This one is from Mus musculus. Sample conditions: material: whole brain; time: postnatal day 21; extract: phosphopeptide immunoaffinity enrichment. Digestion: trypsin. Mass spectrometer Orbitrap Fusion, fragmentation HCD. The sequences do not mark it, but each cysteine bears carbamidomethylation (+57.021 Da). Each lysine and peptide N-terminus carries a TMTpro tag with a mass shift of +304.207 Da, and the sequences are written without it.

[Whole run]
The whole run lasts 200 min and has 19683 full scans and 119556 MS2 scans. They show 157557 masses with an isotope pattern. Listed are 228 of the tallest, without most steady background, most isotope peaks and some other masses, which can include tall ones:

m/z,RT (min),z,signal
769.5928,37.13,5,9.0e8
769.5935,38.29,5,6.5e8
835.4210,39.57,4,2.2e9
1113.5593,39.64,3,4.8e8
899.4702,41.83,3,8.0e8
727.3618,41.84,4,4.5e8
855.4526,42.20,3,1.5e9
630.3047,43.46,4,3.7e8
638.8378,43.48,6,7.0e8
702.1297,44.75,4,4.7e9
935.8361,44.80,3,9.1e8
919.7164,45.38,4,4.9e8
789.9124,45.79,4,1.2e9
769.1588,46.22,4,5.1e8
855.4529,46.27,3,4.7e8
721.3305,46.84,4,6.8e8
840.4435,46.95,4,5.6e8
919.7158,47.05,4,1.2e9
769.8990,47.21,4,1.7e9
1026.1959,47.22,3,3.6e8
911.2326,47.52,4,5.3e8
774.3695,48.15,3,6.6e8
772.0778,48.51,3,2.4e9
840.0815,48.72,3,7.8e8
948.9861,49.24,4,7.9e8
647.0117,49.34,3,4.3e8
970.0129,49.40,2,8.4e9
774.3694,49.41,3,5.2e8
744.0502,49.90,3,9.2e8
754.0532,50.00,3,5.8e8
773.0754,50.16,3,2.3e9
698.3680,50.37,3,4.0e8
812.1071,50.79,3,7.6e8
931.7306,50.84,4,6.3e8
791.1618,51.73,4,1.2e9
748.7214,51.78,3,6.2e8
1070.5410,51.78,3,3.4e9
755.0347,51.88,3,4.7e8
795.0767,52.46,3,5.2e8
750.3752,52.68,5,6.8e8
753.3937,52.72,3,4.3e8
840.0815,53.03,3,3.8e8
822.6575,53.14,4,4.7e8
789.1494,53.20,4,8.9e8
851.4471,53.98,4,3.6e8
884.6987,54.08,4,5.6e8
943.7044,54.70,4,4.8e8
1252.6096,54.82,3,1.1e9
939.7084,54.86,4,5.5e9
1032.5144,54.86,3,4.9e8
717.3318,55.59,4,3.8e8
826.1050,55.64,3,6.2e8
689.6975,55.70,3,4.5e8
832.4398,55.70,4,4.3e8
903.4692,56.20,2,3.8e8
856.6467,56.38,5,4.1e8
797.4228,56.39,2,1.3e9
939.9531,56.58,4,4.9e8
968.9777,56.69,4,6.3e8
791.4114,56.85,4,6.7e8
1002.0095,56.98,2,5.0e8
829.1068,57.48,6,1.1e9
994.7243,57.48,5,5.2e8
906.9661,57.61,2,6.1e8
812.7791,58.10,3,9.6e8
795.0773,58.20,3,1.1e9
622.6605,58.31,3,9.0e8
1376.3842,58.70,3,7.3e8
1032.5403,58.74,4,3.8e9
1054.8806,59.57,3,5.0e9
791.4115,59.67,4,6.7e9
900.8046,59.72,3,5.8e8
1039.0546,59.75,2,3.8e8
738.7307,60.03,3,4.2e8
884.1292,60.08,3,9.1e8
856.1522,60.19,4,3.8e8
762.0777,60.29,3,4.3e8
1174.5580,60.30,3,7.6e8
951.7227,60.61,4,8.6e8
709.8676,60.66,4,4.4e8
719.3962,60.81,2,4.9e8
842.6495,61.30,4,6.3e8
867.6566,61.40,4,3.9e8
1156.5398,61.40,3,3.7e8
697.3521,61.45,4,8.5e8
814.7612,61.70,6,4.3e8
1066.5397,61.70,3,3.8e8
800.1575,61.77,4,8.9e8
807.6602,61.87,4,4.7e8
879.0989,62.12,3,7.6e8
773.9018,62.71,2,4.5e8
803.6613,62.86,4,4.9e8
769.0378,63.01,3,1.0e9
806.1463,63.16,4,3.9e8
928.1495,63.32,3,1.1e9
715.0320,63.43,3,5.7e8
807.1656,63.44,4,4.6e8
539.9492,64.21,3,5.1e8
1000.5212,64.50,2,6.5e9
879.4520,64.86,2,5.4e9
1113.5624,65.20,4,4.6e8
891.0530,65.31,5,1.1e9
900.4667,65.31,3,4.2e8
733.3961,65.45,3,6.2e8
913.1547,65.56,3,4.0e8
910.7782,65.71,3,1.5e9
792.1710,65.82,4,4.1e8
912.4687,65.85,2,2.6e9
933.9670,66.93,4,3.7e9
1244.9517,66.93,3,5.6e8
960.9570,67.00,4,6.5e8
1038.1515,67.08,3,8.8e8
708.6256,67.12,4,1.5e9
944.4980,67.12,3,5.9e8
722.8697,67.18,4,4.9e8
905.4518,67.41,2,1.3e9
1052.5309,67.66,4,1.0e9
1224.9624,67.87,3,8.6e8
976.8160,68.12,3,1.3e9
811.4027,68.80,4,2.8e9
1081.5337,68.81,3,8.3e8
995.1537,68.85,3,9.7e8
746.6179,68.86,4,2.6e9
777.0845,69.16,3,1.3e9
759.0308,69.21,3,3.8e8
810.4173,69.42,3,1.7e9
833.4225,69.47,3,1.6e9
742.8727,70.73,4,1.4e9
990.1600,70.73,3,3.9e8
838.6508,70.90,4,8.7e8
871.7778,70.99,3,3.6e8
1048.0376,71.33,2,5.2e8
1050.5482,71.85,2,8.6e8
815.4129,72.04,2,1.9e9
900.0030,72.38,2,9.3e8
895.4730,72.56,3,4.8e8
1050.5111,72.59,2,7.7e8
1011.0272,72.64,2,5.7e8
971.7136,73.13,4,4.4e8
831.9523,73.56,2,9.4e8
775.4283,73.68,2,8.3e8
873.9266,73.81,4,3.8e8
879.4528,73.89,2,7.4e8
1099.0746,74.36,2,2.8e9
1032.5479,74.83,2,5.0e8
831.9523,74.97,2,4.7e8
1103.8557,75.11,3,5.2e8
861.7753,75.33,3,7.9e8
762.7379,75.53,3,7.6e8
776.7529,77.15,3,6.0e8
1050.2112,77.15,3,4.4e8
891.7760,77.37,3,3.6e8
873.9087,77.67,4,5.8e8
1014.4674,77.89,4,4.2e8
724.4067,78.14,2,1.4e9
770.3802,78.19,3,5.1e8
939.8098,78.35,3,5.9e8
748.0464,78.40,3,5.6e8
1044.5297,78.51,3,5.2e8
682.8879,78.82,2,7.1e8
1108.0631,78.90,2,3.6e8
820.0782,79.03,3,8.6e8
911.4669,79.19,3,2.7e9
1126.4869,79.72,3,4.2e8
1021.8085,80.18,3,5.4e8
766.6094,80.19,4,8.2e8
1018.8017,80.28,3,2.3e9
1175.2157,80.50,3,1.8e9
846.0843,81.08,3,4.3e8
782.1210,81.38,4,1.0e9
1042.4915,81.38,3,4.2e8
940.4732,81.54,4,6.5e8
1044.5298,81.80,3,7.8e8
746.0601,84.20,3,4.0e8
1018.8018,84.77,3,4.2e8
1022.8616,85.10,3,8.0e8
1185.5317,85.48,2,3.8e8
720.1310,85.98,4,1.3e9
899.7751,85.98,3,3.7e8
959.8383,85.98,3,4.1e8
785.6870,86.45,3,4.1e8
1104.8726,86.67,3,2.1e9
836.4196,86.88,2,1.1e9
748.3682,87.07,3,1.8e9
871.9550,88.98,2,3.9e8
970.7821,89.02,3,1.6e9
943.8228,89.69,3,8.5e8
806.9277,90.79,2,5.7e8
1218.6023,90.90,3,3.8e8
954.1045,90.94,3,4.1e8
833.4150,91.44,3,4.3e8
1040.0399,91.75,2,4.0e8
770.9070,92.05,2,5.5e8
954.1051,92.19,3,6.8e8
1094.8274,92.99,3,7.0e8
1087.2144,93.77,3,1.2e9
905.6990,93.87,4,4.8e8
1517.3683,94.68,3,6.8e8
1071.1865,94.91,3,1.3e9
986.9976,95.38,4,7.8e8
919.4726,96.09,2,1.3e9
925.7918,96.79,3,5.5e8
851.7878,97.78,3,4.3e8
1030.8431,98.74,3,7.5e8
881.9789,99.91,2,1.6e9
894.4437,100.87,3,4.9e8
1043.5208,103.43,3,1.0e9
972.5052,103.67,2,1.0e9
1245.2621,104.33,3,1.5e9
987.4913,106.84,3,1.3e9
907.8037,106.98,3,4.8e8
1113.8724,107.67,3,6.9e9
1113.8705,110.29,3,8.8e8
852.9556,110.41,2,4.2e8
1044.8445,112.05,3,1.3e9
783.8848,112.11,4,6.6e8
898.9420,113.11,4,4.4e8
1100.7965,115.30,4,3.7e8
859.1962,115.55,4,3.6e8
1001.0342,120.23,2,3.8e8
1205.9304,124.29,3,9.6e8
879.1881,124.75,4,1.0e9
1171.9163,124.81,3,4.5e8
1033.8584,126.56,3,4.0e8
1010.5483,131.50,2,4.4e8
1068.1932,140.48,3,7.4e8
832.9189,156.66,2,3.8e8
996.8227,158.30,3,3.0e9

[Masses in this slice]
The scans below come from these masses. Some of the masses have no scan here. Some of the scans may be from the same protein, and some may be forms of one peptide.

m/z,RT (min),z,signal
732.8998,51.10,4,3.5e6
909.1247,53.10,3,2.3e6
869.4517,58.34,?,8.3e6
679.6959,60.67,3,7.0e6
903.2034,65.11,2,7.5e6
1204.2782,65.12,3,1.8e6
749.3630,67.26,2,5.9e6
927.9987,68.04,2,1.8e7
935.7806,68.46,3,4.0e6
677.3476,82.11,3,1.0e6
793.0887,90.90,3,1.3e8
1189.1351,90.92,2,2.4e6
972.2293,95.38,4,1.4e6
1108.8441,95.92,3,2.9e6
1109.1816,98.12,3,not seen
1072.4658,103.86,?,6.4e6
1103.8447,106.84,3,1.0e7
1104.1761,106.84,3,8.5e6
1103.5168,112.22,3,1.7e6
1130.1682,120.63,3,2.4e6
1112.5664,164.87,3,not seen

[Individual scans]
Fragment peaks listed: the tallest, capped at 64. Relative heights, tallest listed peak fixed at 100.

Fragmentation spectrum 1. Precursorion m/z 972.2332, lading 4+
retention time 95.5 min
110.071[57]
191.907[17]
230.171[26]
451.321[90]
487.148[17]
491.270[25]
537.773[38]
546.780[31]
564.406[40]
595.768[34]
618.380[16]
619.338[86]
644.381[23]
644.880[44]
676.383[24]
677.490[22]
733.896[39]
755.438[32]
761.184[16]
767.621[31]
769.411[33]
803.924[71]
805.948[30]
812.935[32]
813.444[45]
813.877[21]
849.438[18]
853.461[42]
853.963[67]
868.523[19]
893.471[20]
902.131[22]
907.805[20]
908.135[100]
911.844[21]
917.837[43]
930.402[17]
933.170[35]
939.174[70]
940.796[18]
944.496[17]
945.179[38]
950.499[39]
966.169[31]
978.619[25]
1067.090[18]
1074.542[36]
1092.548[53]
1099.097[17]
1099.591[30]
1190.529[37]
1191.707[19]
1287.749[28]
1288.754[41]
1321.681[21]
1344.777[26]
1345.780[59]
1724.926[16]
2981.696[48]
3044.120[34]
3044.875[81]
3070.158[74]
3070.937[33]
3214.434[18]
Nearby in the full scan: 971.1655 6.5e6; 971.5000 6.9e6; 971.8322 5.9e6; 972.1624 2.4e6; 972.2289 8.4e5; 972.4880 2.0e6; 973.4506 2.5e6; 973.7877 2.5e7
Ions assigned: no assignments
Hits: unknown

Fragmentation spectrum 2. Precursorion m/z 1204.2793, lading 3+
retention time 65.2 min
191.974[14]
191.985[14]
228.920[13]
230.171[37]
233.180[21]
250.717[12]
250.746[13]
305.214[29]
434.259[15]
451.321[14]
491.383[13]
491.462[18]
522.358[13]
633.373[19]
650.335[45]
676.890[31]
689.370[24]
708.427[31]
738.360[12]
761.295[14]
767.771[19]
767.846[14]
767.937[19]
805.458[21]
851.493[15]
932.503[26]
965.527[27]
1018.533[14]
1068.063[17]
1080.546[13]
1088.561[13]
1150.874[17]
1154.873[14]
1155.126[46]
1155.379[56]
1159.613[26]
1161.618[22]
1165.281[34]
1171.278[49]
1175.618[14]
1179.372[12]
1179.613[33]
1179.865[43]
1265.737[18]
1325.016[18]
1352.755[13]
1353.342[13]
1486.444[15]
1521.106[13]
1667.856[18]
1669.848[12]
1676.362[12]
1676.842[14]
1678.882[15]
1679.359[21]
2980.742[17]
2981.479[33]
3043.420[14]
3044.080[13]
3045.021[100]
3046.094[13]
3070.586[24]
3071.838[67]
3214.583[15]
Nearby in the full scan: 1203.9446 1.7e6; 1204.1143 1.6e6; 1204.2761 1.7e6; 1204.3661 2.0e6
Ions assigned: 851.493 (y4), 738.360 (y10^2), 1265.737 (b6), 633.373 (b6^2), 676.890 (b7^2), 932.503 (b12^2), 1068.063 (b15^2), 689.370 (y10-98^2), 1080.546 (y18-98^2), 1171.278 (precursor-98^3), 305.214 (tag ion)
Hits:
- KEEQAASPVAEDVGDVGVSS(ph)DDEKR as its M+1 isotope	very low
- KEEQAASPVAEDVGDVGVS(ph)SDDEKR as its M+1 isotope	very low
Source protein: Phosphatidate phosphatase LPIN2 (Lpin2, Q99PI5), if the peptide is right

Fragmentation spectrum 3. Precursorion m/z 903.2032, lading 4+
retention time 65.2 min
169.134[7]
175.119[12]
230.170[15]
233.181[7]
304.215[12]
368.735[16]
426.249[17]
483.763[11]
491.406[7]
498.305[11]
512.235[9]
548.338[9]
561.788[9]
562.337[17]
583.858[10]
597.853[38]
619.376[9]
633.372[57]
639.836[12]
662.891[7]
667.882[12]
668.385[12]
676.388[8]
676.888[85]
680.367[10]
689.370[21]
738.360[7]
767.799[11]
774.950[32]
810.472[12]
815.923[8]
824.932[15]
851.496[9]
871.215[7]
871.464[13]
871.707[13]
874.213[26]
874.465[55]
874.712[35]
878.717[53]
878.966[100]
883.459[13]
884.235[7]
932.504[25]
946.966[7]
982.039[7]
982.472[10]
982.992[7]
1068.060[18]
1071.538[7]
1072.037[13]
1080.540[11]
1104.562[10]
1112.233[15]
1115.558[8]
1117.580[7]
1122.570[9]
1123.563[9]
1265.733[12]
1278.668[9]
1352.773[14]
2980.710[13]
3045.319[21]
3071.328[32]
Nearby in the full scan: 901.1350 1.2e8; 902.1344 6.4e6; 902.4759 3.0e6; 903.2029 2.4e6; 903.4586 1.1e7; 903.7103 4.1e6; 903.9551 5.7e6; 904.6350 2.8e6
Ions assigned: 175.119 (y1), 304.215 (y2^2), 368.735 (y3^2), 851.496 (y4), 426.249 (y4^2), 483.763 (y5^2), 738.360 (y10^2), 498.305 (b3^2), 562.337 (b4^2), 597.853 (b5^2), 1265.733 (b6), 633.372 (b6^2), 1352.773 (b7), 676.888 (b7^2), 774.950 (b9^2), 810.472 (b10^2), 932.504 (b12^2), 982.039 (b13^2), 1068.060 (b15^2), 1122.570 (y7-98), 561.788 (y7-98^2), 1278.668 (y9-98), 639.836 (y9-98^2), 689.370 (y10-98^2), 824.932 (y13-98^2), 946.966 (y15-98^2), 982.472 (y16-98^2), 1080.540 (y18-98^2), 667.882 (b7-18^2), 878.717 (precursor-98^4), 512.235 (int. PVAED), 668.385 (b7-18^2 isotope), 878.966 (precursor-98^4 isotope)
Hits:
- KEEQAASPVAEDVGDVGVSS(ph)DDEKR	low
- KEEQAASPVAEDVGDVGVS(ph)SDDEKR	low
Source protein: Phosphatidate phosphatase LPIN2 (Lpin2, Q99PI5)

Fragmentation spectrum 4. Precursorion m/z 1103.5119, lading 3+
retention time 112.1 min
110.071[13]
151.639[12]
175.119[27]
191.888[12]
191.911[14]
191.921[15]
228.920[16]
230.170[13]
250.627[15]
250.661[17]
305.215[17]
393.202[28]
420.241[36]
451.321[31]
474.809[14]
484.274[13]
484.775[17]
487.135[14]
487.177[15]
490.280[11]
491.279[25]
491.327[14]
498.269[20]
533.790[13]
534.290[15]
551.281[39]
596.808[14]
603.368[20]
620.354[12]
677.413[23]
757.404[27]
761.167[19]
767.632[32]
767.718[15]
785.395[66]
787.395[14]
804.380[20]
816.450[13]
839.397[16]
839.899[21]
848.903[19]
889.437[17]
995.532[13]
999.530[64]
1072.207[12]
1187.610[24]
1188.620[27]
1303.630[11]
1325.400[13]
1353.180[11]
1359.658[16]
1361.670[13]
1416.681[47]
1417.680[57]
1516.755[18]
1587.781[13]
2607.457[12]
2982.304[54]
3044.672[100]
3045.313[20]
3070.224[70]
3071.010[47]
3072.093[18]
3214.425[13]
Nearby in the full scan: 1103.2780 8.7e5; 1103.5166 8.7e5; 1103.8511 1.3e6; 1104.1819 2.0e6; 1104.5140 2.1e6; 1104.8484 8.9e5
Ions assigned: 175.119 (y1), 490.280 (y4), 603.368 (y5), 999.530 (y9), 1187.610 (y11), 1359.658 (y13), 1416.681 (y14), 420.241 (b1), 551.281 (b2), 785.395 (b4), 393.202 (b4^2), 995.532 (b6), 498.269 (b6^2), 533.790 (b7^2), 596.808 (b9-98^2), 1417.680 (b26-98^2), 757.404 (a4), 110.071 (H immonium), 305.215 (tag ion), 534.290 (b7^2 isotope), 1188.620 (y11 isotope)
Hits:
- DMPHPLAGS(ph)SSEEAVGGDSTPSPDLLMAR	high
- DMPHPLAGSS(ph)SEEAVGGDSTPSPDLLMAR	very low
- DMPHPLAGSSS(ph)EEAVGGDSTPSPDLLMAR	very low
Source protein: Sorting nexin-30 (Snx30, Q8CE50)

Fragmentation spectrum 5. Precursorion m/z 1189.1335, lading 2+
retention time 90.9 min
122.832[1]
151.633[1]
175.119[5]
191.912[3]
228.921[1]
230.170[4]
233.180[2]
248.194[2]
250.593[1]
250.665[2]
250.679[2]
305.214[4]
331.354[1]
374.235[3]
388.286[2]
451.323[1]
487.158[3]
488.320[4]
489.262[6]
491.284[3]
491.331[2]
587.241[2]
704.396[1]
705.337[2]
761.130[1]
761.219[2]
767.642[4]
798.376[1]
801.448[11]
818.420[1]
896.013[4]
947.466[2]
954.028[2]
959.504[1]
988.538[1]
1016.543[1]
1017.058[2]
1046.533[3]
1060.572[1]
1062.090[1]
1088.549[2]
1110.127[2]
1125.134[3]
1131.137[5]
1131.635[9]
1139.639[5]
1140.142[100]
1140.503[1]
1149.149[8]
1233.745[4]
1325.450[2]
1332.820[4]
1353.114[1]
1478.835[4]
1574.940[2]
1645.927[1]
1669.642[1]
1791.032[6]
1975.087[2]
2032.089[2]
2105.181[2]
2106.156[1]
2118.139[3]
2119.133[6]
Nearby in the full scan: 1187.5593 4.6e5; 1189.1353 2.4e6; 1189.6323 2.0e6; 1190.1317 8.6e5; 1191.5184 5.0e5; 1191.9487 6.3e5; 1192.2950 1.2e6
Ions assigned: 175.119 (y1), 488.320 (y4), 704.396 (y6), 801.448 (y7), 1233.745 (y8), 1332.820 (y9), 1574.940 (y11), 1791.032 (y13), 896.013 (y13^2), 587.241 (b2), 489.262 (b2-98), 705.337 (b4-98), 818.420 (b5-98), 947.466 (b6-98), 1046.533 (b7-98), 1478.835 (b8-98), 2105.181 (b14-98), 1140.142 (precursor-98^2), 305.214 (tag ion)
Hits:
- S(ph)DSELEVKPSESLLR	very high
Source protein: Phosphatidate phosphatase LPIN2 (Lpin2, Q99PI5)

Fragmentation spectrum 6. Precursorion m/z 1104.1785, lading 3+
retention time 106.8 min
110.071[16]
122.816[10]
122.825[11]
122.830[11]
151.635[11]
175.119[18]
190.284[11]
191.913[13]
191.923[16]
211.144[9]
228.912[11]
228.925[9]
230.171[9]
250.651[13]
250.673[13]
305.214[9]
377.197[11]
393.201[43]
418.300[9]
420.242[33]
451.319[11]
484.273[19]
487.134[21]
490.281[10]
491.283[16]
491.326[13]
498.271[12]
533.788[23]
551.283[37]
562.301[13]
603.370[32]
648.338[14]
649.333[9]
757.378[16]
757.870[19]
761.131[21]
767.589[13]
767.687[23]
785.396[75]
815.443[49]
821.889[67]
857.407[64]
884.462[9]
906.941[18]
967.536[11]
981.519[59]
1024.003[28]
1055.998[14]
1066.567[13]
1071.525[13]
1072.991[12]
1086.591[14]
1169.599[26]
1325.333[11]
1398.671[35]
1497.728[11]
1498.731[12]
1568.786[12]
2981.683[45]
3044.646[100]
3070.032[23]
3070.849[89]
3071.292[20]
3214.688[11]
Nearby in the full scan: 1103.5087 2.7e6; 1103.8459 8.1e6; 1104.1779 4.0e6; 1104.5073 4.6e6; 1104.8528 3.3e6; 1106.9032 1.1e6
Ions assigned: 175.119 (y1), 377.197 (y3), 490.281 (y4), 603.370 (y5), 815.443 (y7), 420.242 (b1), 551.283 (b2), 648.338 (b3), 785.396 (b4), 393.201 (b4^2), 498.271 (b6^2), 1066.567 (b7), 533.788 (b7^2), 562.301 (b8^2), 649.333 (b10^2), 757.378 (b12^2), 821.889 (b13^2), 857.407 (b14^2), 906.941 (b15^2), 884.462 (y8-98), 981.519 (y9-98), 1169.599 (y11-98), 1398.671 (y14-98), 1497.728 (y15-98), 1568.786 (y16-98), 1072.991 (y22-98^2), 1055.998 (b19-18^2), 211.144 (int. PL), 110.071 (H immonium), 305.214 (tag ion), 1498.731 (y15-98 isotope)
Hits:
- DMPHPLAGSSSEEAVGGDSTPS(ph)PDLLMAR as its M+2 isotope	very high
Source protein: Sorting nexin-30 (Snx30, Q8CE50)

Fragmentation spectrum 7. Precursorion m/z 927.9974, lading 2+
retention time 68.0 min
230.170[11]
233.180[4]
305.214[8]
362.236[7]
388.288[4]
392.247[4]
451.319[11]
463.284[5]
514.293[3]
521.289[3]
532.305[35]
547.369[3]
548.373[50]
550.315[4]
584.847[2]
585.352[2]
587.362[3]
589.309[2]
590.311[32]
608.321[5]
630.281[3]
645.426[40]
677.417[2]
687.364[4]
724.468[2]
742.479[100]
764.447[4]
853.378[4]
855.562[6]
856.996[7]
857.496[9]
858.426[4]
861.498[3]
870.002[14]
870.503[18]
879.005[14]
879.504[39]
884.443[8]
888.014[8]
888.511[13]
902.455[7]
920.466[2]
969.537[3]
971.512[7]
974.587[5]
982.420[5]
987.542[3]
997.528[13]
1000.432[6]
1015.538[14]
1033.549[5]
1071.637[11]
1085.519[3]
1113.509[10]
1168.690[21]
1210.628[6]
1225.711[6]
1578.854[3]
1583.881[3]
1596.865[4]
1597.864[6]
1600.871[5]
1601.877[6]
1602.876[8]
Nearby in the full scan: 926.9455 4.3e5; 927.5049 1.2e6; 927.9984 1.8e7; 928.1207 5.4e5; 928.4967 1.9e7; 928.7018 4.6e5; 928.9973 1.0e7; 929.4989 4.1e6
Ions assigned: 451.319 (y1), 548.373 (y2), 645.426 (y3), 742.479 (y4), 855.562 (y5), 1071.637 (y7), 1225.711 (y9), 362.236 (b1), 463.284 (b2), 630.281 (b3), 1000.432 (b7), 1113.509 (b8), 724.468 (y4-18), 532.305 (b3-98), 853.378 (b6-18), 902.455 (b7-98), 982.420 (b7-18), 1015.538 (b8-98), 1085.519 (a8), 879.005 (precursor-98^2), 305.214 (tag ion)
Hits:
- GTS(ph)PGSELPPPK	very high
Source protein: Protein PRRC2A (Prrc2a, Q7TSC1)

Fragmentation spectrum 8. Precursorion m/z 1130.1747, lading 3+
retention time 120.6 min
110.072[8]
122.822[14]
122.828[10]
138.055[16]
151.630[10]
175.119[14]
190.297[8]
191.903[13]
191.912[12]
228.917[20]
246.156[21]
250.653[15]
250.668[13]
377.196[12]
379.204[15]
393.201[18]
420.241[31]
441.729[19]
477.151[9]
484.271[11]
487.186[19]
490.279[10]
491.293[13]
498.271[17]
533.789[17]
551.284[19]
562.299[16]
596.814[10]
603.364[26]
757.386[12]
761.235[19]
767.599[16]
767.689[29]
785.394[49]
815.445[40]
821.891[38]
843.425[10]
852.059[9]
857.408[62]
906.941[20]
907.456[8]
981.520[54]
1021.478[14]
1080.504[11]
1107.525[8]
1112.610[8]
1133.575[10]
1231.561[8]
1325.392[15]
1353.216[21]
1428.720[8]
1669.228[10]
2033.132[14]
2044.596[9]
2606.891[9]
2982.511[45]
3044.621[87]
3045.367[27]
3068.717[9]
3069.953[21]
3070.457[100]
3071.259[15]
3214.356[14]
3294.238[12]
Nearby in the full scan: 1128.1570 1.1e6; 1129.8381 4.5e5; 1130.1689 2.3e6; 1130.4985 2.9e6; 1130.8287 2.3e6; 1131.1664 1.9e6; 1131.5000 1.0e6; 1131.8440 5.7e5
Compared with scan 4, this peptide measures about 79.99 Da heavier. The peaks in common include scan 4's b2, b4, b4^2, b6^2, b7^2, y1, y4 and y5.
Ions assigned: 175.119 (y1), 246.156 (y2), 377.196 (y3), 490.279 (y4), 603.364 (y5), 815.445 (y7), 420.241 (b1), 551.284 (b2), 785.394 (b4), 393.201 (b4^2), 441.729 (b5^2), 498.271 (b6^2), 533.789 (b7^2), 562.299 (b8^2), 821.891 (b13^2), 857.408 (b14^2), 906.941 (b15^2), 1021.478 (b18^2), 3214.356 (b28), 981.520 (y9-98), 596.814 (b9-18^2), 3045.367 (b27-98), 110.072 (H immonium)
Hits:
- DMPHPLAGSSSEEAVGGDST(ph)PS(ph)PDLLMAR	moderate
- DMPHPLAGSSSEEAVGGDS(ph)TPS(ph)PDLLMAR	very low
Source protein: Sorting nexin-30 (Snx30, Q8CE50)

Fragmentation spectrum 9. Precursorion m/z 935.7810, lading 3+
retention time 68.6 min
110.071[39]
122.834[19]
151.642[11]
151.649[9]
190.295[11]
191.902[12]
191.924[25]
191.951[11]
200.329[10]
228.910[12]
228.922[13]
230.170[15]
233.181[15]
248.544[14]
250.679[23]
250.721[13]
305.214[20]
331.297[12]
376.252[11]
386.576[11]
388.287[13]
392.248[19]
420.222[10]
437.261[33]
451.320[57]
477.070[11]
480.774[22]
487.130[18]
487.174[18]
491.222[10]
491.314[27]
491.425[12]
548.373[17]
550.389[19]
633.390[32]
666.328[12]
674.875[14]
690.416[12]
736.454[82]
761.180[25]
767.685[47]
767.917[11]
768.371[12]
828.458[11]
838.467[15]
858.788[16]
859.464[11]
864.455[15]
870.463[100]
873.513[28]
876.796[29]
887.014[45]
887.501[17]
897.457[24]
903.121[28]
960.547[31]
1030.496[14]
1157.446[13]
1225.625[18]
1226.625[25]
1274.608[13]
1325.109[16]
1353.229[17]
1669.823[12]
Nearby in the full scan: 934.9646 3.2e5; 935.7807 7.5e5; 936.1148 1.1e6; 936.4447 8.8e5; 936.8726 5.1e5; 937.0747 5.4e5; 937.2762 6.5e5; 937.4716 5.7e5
Ions assigned: 451.320 (y1), 550.389 (y2), 736.454 (y4), 873.513 (y5), 437.261 (y5^2), 960.547 (y6), 480.774 (y6^2), 674.875 (y10^2), 392.248 (b1), 633.390 (b3), 690.416 (b4), 903.121 (precursor-98^3), 110.071 (H immonium), 305.214 (tag ion)
Hits:
- SIQGS(ph)S(ph)TSSSASSTLSHGEVK	very low
- SIQGS(ph)STS(ph)SSASSTLSHGEVK	very low
- SIQGSS(ph)TS(ph)SSASSTLSHGEVK	very low
- SIQGS(ph)STSS(ph)SASSTLSHGEVK	very low
Source protein: Disco-interacting protein 2 homolog B (Dip2b, Q3UH60), if the peptide is right

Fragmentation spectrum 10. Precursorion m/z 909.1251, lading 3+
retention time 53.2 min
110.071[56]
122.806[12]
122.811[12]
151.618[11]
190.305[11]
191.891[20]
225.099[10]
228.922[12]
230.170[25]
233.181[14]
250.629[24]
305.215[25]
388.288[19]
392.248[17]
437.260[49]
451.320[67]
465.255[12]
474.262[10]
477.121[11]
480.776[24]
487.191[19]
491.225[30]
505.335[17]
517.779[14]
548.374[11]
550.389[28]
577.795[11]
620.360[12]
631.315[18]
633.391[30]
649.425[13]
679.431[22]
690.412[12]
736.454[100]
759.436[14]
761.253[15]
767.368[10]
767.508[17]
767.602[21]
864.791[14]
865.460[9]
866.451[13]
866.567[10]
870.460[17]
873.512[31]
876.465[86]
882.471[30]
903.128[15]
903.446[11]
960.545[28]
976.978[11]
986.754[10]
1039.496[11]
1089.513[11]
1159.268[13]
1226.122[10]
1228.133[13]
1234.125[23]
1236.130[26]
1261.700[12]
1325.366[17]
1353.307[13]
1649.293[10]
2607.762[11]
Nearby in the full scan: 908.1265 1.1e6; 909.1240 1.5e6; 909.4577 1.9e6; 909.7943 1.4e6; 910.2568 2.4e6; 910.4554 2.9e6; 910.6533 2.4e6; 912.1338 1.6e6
Ions assigned: 451.320 (y1), 550.389 (y2), 679.431 (y3), 736.454 (y4), 873.512 (y5), 437.260 (y5^2), 960.545 (y6), 480.776 (y6^2), 1261.700 (y9), 392.248 (b1), 505.335 (b2), 633.391 (b3), 690.412 (b4), 759.436 (b5-98), 1039.496 (b19-98^2), 876.465 (precursor-98^3), 903.128 (precursor-18^3), 903.446 (precursor-17^3), 225.099 (int. SH), 110.071 (H immonium), 305.215 (tag ion)
Hits:
- SIQGS(ph)STSSSASSTLSHGEVK	low
- SIQGSS(ph)TSSSASSTLSHGEVK	very low
- SIQGSST(ph)SSSASSTLSHGEVK	very low
Source protein: Disco-interacting protein 2 homolog B (Dip2b, Q3UH60)

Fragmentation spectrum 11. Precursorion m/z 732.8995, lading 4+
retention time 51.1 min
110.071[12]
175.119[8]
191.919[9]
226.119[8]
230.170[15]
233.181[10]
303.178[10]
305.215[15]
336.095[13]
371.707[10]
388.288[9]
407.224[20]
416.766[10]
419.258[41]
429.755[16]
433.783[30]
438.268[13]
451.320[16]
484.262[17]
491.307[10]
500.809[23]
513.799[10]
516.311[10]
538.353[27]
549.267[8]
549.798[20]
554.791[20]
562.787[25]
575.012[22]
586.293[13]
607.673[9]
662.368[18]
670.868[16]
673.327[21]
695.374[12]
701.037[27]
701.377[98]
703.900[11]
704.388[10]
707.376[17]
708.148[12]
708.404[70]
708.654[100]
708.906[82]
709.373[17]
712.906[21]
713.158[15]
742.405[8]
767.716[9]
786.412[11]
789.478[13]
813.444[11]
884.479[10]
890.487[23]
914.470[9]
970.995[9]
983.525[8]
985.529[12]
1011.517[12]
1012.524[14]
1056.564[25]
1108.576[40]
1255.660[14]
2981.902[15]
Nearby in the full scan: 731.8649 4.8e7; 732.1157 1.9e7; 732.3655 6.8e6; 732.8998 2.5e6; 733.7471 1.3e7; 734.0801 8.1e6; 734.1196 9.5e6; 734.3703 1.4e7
Ions assigned: 175.119 (y1), 303.178 (y3), 586.293 (y6), 673.327 (y7), 786.412 (y8), 914.470 (y9), 1011.517 (y10), 1108.576 (y11), 554.791 (y11^2), 433.783 (b2^2), 607.673 (b7^3), 708.404 (precursor-98^4), 305.215 (tag ion), 708.654 (precursor-98^4 isotope), 708.906 (precursor-98^4 2nd isotope), 1012.524 (y10 isotope)
Hits:
- KEPS(ph)KEEPPQLSGPEAGR	very high
Source protein: Protein PRRC2A (Prrc2a, Q7TSC1)

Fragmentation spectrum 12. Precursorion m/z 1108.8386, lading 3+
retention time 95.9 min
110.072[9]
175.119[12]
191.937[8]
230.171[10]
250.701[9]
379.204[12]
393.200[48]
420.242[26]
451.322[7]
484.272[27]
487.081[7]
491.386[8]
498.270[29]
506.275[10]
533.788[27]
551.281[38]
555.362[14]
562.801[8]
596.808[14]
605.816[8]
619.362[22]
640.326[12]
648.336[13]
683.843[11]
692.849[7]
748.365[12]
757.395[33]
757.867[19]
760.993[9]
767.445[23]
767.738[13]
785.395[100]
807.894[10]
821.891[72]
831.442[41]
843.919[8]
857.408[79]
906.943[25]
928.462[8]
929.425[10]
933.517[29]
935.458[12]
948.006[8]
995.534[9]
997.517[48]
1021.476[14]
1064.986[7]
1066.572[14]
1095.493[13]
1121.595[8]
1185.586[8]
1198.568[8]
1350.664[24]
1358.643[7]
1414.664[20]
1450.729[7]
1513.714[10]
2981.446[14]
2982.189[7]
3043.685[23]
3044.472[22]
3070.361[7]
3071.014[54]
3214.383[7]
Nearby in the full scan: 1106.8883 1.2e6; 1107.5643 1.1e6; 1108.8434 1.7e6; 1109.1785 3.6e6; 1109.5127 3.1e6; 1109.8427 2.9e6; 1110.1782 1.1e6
Compared with scan 4, this peptide measures about 15.98 Da heavier. Shared peaks include scan 4's b1, b2, b4, b4^2, b6, b6^2, b7^2 and y1. Shifted by that mass: scan 4's y5 to 619.362.
Ions assigned: 175.119 (y1), 506.275 (y4), 619.362 (y5), 831.442 (y7), 1095.493 (y9), 420.242 (b1), 551.281 (b2), 648.336 (b3), 785.395 (b4), 393.200 (b4^2), 995.534 (b6), 498.270 (b6^2), 1066.572 (b7), 533.788 (b7^2), 605.816 (b9^2), 692.849 (b11^2), 1513.714 (b12), 821.891 (b13^2), 857.408 (b14^2), 906.943 (b15^2), 935.458 (b16^2), 1021.476 (b18^2), 1064.986 (b19^2), 555.362 (y5-64), 767.445 (y7-64), 997.517 (y9-98), 1185.586 (y11-98), 1414.664 (y14-98), 596.808 (b9-18^2), 640.326 (b10-18^2), 683.843 (b11-18^2), 748.365 (b12-18^2), 1198.568 (b22-98^2), 757.395 (a4), 110.072 (H immonium)
Hits:
- DMPHPLAGSSSEEAVGGDSTPS(ph)PDLLM(ox)AR	very high
Source protein: Sorting nexin-30 (Snx30, Q8CE50)

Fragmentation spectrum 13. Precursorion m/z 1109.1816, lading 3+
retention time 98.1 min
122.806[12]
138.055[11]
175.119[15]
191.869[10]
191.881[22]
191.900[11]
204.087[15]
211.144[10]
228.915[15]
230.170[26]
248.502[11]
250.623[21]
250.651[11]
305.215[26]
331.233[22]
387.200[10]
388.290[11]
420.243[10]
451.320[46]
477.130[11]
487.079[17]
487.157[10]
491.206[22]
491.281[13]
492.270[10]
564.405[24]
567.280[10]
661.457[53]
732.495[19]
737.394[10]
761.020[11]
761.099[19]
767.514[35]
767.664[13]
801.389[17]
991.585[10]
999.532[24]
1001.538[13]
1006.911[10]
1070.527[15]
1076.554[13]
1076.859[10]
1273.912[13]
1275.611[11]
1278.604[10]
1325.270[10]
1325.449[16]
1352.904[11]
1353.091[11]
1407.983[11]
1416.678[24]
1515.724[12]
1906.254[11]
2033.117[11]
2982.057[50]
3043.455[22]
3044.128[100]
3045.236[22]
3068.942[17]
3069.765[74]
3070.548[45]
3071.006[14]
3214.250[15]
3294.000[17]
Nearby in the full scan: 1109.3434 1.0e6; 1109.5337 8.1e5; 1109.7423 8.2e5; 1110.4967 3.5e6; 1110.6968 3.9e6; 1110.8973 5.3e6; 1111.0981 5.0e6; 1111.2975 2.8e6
Ions assigned: 175.119 (y1), 999.532 (y9), 1416.678 (y14), 420.243 (b1), 567.280 (b2), 801.389 (b4), 737.394 (b4-64), 305.215 (tag ion)
Hits:
- DM(ox)PHPLAGS(ph)SSEEAVGGDSTPSPDLLMAR as its M+1 isotope	very low
- DM(ox)PHPLAGSS(ph)SEEAVGGDSTPSPDLLMAR as its M+1 isotope	very low
- DM(ox)PHPLAGSSS(ph)EEAVGGDSTPSPDLLMAR as its M+1 isotope	very low
Source protein: Sorting nexin-30 (Snx30, Q8CE50), if the peptide is right

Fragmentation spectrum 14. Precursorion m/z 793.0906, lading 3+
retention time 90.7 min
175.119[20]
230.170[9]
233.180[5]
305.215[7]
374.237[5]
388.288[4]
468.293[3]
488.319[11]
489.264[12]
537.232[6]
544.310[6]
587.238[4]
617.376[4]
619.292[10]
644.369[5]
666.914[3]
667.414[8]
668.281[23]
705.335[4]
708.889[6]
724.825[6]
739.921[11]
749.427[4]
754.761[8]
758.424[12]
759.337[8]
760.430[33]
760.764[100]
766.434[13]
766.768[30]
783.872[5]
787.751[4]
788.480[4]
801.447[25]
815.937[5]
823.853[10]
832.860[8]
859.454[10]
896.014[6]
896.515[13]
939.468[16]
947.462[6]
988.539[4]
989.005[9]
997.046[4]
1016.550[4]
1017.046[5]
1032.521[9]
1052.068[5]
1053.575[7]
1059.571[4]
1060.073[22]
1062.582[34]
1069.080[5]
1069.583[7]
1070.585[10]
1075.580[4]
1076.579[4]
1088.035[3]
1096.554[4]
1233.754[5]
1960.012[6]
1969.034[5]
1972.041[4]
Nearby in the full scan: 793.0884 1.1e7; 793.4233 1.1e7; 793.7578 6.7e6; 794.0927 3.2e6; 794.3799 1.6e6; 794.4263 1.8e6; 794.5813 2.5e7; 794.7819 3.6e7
The same neutral mass as scan 5, at another charge and at about the same time. Recurring here: scan 5's b2, y1, y4, y7, y8 and y13^2.
Ions assigned: 175.119 (y1), 488.319 (y4), 801.447 (y7), 1233.754 (y8), 617.376 (y8^2), 666.914 (y9^2), 896.014 (y13^2), 587.238 (b2), 489.264 (b2-98), 705.335 (b4-98), 947.462 (b6-98), 739.921 (b8-98^2), 760.430 (precursor-98^3), 305.215 (tag ion), 896.515 (y13^2 isotope)
Hits:
- S(ph)DSELEVKPSESLLR	very high
Source protein: Phosphatidate phosphatase LPIN2 (Lpin2, Q99PI5)

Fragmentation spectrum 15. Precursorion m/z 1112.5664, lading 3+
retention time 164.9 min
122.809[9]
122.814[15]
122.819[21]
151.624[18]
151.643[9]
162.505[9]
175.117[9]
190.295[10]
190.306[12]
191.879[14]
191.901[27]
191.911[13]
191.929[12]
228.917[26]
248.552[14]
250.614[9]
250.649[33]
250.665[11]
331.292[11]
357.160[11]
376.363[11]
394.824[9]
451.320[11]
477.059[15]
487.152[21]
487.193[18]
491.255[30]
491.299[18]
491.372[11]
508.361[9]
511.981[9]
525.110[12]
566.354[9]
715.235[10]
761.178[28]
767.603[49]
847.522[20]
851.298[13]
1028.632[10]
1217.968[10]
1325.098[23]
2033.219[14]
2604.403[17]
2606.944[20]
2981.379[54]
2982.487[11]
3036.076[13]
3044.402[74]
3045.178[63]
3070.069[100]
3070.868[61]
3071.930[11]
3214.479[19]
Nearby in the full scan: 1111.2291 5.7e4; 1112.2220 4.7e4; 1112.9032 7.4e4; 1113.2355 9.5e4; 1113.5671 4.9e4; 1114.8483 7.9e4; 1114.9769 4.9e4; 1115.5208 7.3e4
Ions assigned: no assignments
Hits: no reliable match

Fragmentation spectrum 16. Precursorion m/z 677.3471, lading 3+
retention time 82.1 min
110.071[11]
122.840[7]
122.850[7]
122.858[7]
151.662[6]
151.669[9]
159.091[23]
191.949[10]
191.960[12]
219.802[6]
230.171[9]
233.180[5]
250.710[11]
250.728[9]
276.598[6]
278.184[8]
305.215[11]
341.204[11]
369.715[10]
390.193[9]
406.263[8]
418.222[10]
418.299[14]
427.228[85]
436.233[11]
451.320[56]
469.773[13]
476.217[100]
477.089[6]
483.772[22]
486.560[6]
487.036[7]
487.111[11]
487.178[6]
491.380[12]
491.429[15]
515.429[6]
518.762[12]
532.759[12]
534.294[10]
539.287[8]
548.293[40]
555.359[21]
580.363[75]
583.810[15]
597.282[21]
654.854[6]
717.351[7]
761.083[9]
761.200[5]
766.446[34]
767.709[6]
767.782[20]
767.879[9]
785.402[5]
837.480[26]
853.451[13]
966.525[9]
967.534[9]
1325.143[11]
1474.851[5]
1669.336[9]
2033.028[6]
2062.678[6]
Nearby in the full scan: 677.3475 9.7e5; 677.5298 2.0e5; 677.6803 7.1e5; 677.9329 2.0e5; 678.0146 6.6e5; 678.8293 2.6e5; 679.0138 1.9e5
Ions assigned: 451.320 (y1), 580.363 (y2), 766.446 (y3), 837.480 (y4), 966.525 (y5), 483.772 (y5^2), 418.299 (b1), 555.359 (b2), 278.184 (b2^2), 390.193 (b4^2), 476.217 (b6^2), 532.759 (b7^2), 597.282 (b8^2), 341.204 (b4-98^2), 369.715 (b5-98^2), 853.451 (b6-98), 427.228 (b6-98^2), 548.293 (b8-98^2), 583.810 (b9-98^2), 110.071 (H immonium), 159.091 (W immonium), 305.215 (tag ion), 967.534 (y5 isotope)
Hits:
- LHGS(ph)GDLEAWEK	very high
Source protein: Cytosol aminopeptidase (Lap3, Q9CPY7)

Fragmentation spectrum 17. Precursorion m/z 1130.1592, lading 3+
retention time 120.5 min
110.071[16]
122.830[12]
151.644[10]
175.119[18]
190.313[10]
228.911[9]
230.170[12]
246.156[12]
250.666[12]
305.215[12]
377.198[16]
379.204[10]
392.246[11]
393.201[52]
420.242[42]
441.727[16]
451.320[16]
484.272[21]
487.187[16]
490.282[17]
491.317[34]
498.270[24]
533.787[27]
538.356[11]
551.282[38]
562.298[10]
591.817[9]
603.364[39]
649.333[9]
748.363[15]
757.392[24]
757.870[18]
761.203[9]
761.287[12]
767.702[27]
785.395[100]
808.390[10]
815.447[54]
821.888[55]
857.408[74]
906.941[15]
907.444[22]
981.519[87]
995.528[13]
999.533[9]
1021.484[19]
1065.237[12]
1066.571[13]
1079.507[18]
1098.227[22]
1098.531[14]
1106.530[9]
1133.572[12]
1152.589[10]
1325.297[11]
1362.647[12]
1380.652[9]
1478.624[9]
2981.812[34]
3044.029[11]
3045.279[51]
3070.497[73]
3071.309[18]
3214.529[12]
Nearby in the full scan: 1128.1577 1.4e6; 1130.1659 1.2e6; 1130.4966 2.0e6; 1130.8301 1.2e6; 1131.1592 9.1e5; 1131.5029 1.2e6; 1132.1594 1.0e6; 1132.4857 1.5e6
Against scan 4, this peptide measures about 79.94 Da heavier. Recurring here: scan 4's b4, b4^2, b6, b6^2, b7^2, y1, y4 and y5.
Ions assigned: 175.119 (y1), 246.156 (y2), 377.198 (y3), 490.282 (y4), 603.364 (y5), 815.447 (y7), 1079.507 (y9), 420.242 (b1), 551.282 (b2), 785.395 (b4), 393.201 (b4^2), 441.727 (b5^2), 995.528 (b6), 498.270 (b6^2), 1066.571 (b7), 533.787 (b7^2), 562.298 (b8^2), 649.333 (b10^2), 821.888 (b13^2), 857.408 (b14^2), 906.941 (b15^2), 1021.484 (b18^2), 981.519 (y9-98), 1478.624 (y14-98), 748.363 (b12-18^2), 392.246 (a1), 110.071 (H immonium), 305.215 (tag ion), 907.444 (b15^2 isotope)
Hits:
- DMPHPLAGSSSEEAVGGDST(ph)PS(ph)PDLLMAR	moderate
- DMPHPLAGSSSEEAVGGDS(ph)TPS(ph)PDLLMAR	very low
Source protein: Sorting nexin-30 (Snx30, Q8CE50)

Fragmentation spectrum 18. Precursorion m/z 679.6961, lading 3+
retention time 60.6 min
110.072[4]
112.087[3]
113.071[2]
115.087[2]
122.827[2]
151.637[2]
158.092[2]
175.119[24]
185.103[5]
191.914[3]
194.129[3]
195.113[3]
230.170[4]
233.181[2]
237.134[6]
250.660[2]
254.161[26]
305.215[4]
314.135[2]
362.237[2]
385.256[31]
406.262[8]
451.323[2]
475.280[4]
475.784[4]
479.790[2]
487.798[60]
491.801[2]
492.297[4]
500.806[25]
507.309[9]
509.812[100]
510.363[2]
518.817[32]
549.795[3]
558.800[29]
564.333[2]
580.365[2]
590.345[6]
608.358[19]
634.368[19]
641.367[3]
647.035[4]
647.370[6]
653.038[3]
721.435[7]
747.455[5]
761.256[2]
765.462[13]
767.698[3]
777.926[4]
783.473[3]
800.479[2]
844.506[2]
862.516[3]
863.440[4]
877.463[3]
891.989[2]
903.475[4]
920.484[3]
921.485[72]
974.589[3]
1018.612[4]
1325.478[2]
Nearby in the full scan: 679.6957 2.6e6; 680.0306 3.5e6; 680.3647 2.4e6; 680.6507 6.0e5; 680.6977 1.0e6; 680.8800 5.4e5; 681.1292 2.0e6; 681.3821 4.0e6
Ions assigned: 175.119 (y1), 385.256 (y3), 863.440 (y7), 558.800 (y9^2), 406.262 (b1), 507.309 (b2), 608.358 (b3), 921.485 (b6), 158.092 (y1-17), 765.462 (y7-98), 1018.612 (y9-98), 509.812 (y9-98^2), 549.795 (y9-18^2), 590.345 (b3-18), 903.475 (b6-18), 777.926 (b12-98^2), 580.365 (a3), 647.035 (precursor-98^3), 254.161 (int. PR), 314.135 (int. PTD), 112.087 (R-17 immonium), 305.215 (tag ion), 647.370 (precursor-98^3 isotope)
Hits:
- TTTPTDPRPLTS(ph)PLR	high
- TTTPTDPRPLT(ph)SPLR	very low
Source protein: Protein PRRC2A (Prrc2a, Q7TSC1)

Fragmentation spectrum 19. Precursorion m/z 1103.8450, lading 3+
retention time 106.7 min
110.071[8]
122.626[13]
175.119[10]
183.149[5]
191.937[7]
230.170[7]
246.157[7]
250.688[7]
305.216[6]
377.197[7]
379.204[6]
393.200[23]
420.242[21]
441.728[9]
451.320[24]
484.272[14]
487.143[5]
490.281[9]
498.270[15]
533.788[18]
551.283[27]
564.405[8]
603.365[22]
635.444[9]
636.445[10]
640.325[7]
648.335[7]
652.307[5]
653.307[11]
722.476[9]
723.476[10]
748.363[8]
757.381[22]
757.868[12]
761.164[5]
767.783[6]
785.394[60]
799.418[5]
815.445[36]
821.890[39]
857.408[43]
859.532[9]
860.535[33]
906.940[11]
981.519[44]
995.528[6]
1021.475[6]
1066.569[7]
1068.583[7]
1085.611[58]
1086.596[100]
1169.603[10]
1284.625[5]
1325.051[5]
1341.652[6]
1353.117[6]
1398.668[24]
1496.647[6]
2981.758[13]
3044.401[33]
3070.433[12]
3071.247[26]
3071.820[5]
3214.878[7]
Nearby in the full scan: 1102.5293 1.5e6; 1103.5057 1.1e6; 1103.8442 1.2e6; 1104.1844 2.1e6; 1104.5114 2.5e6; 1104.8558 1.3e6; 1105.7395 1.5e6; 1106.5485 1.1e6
Ions assigned: 175.119 (y1), 246.157 (y2), 377.197 (y3), 490.281 (y4), 603.365 (y5), 815.445 (y7), 1496.647 (y14), 420.242 (b1), 551.283 (b2), 648.335 (b3), 785.394 (b4), 393.200 (b4^2), 441.728 (b5^2), 995.528 (b6), 498.270 (b6^2), 1066.569 (b7), 533.788 (b7^2), 821.890 (b13^2), 857.408 (b14^2), 906.940 (b15^2), 1021.475 (b18^2), 981.519 (y9-98), 1169.603 (y11-98), 1284.625 (y12-98), 1341.652 (y13-98), 1398.668 (y14-98), 640.325 (b10-18^2), 748.363 (b12-18^2), 110.071 (H immonium), 305.216 (tag ion)
Hits:
- DMPHPLAGSSSEEAVGGDSTPS(ph)PDLLMAR as its M+1 isotope	very high
Source protein: Sorting nexin-30 (Snx30, Q8CE50)

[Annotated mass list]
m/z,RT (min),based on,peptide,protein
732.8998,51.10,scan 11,KEPS(ph)KEEPPQLSGPEAGR,Prrc2a
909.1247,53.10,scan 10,SIQGS(ph)STSSSASSTLSHGEVK (site uncertain),Dip2b
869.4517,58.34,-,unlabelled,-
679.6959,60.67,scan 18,TTTPTDPRPLTS(ph)PLR (site uncertain),Prrc2a
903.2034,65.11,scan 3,KEEQAASPVAEDVGDVGVSS(ph)DDEKR (site uncertain),Lpin2
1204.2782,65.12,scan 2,KEEQAASPVAEDVGDVGVSS(ph)DDEKR as its M+1 isotope (only a guess),"Lpin2, if the peptide is right"
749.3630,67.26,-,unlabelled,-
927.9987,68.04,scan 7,GTS(ph)PGSELPPPK,Prrc2a
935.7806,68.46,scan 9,SIQGS(ph)S(ph)TSSSASSTLSHGEVK (only a guess),"Dip2b, if the peptide is right"
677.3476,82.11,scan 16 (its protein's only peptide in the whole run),LHGS(ph)GDLEAWEK,Lap3 (rests on one peptide)
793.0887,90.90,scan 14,S(ph)DSELEVKPSESLLR,Lpin2
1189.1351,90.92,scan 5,S(ph)DSELEVKPSESLLR,Lpin2
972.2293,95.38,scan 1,unlabelled,-
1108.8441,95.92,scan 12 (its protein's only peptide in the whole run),DMPHPLAGSSSEEAVGGDSTPS(ph)PDLLM(ox)AR,Snx30 (rests on one peptide)
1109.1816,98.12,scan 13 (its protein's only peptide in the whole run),DM(ox)PHPLAGS(ph)SSEEAVGGDSTPSPDLLMAR as its M+1 isotope (only a guess),"Snx30, if the peptide is right (rests on one peptide)"
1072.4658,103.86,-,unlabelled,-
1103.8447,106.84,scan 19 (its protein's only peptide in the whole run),DMPHPLAGSSSEEAVGGDSTPS(ph)PDLLMAR as its M+1 isotope,Snx30 (rests on one peptide)
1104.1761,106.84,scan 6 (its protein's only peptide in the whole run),DMPHPLAGSSSEEAVGGDSTPS(ph)PDLLMAR as its M+2 isotope,Snx30 (rests on one peptide)
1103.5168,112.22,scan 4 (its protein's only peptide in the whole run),DMPHPLAGS(ph)SSEEAVGGDSTPSPDLLMAR (site uncertain),Snx30 (rests on one peptide)
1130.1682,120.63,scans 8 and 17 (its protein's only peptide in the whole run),DMPHPLAGSSSEEAVGGDST(ph)PS(ph)PDLLMAR (site uncertain),Snx30 (rests on one peptide)
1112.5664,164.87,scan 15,unlabelled,-

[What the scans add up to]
- Scans 3, 5 and 14: 2 peptides of Phosphatidate phosphatase LPIN2 (Lpin2, Q99PI5). These scans cover residues 168-192 and 243-257 of its 893 residues. Scan 2 may belong here too.
- Scans 7, 11 and 18: 3 peptides of Protein PRRC2A (Prrc2a, Q7TSC1). These scans cover residues 376-387, 797-811 and 886-903 of its 2158 residues.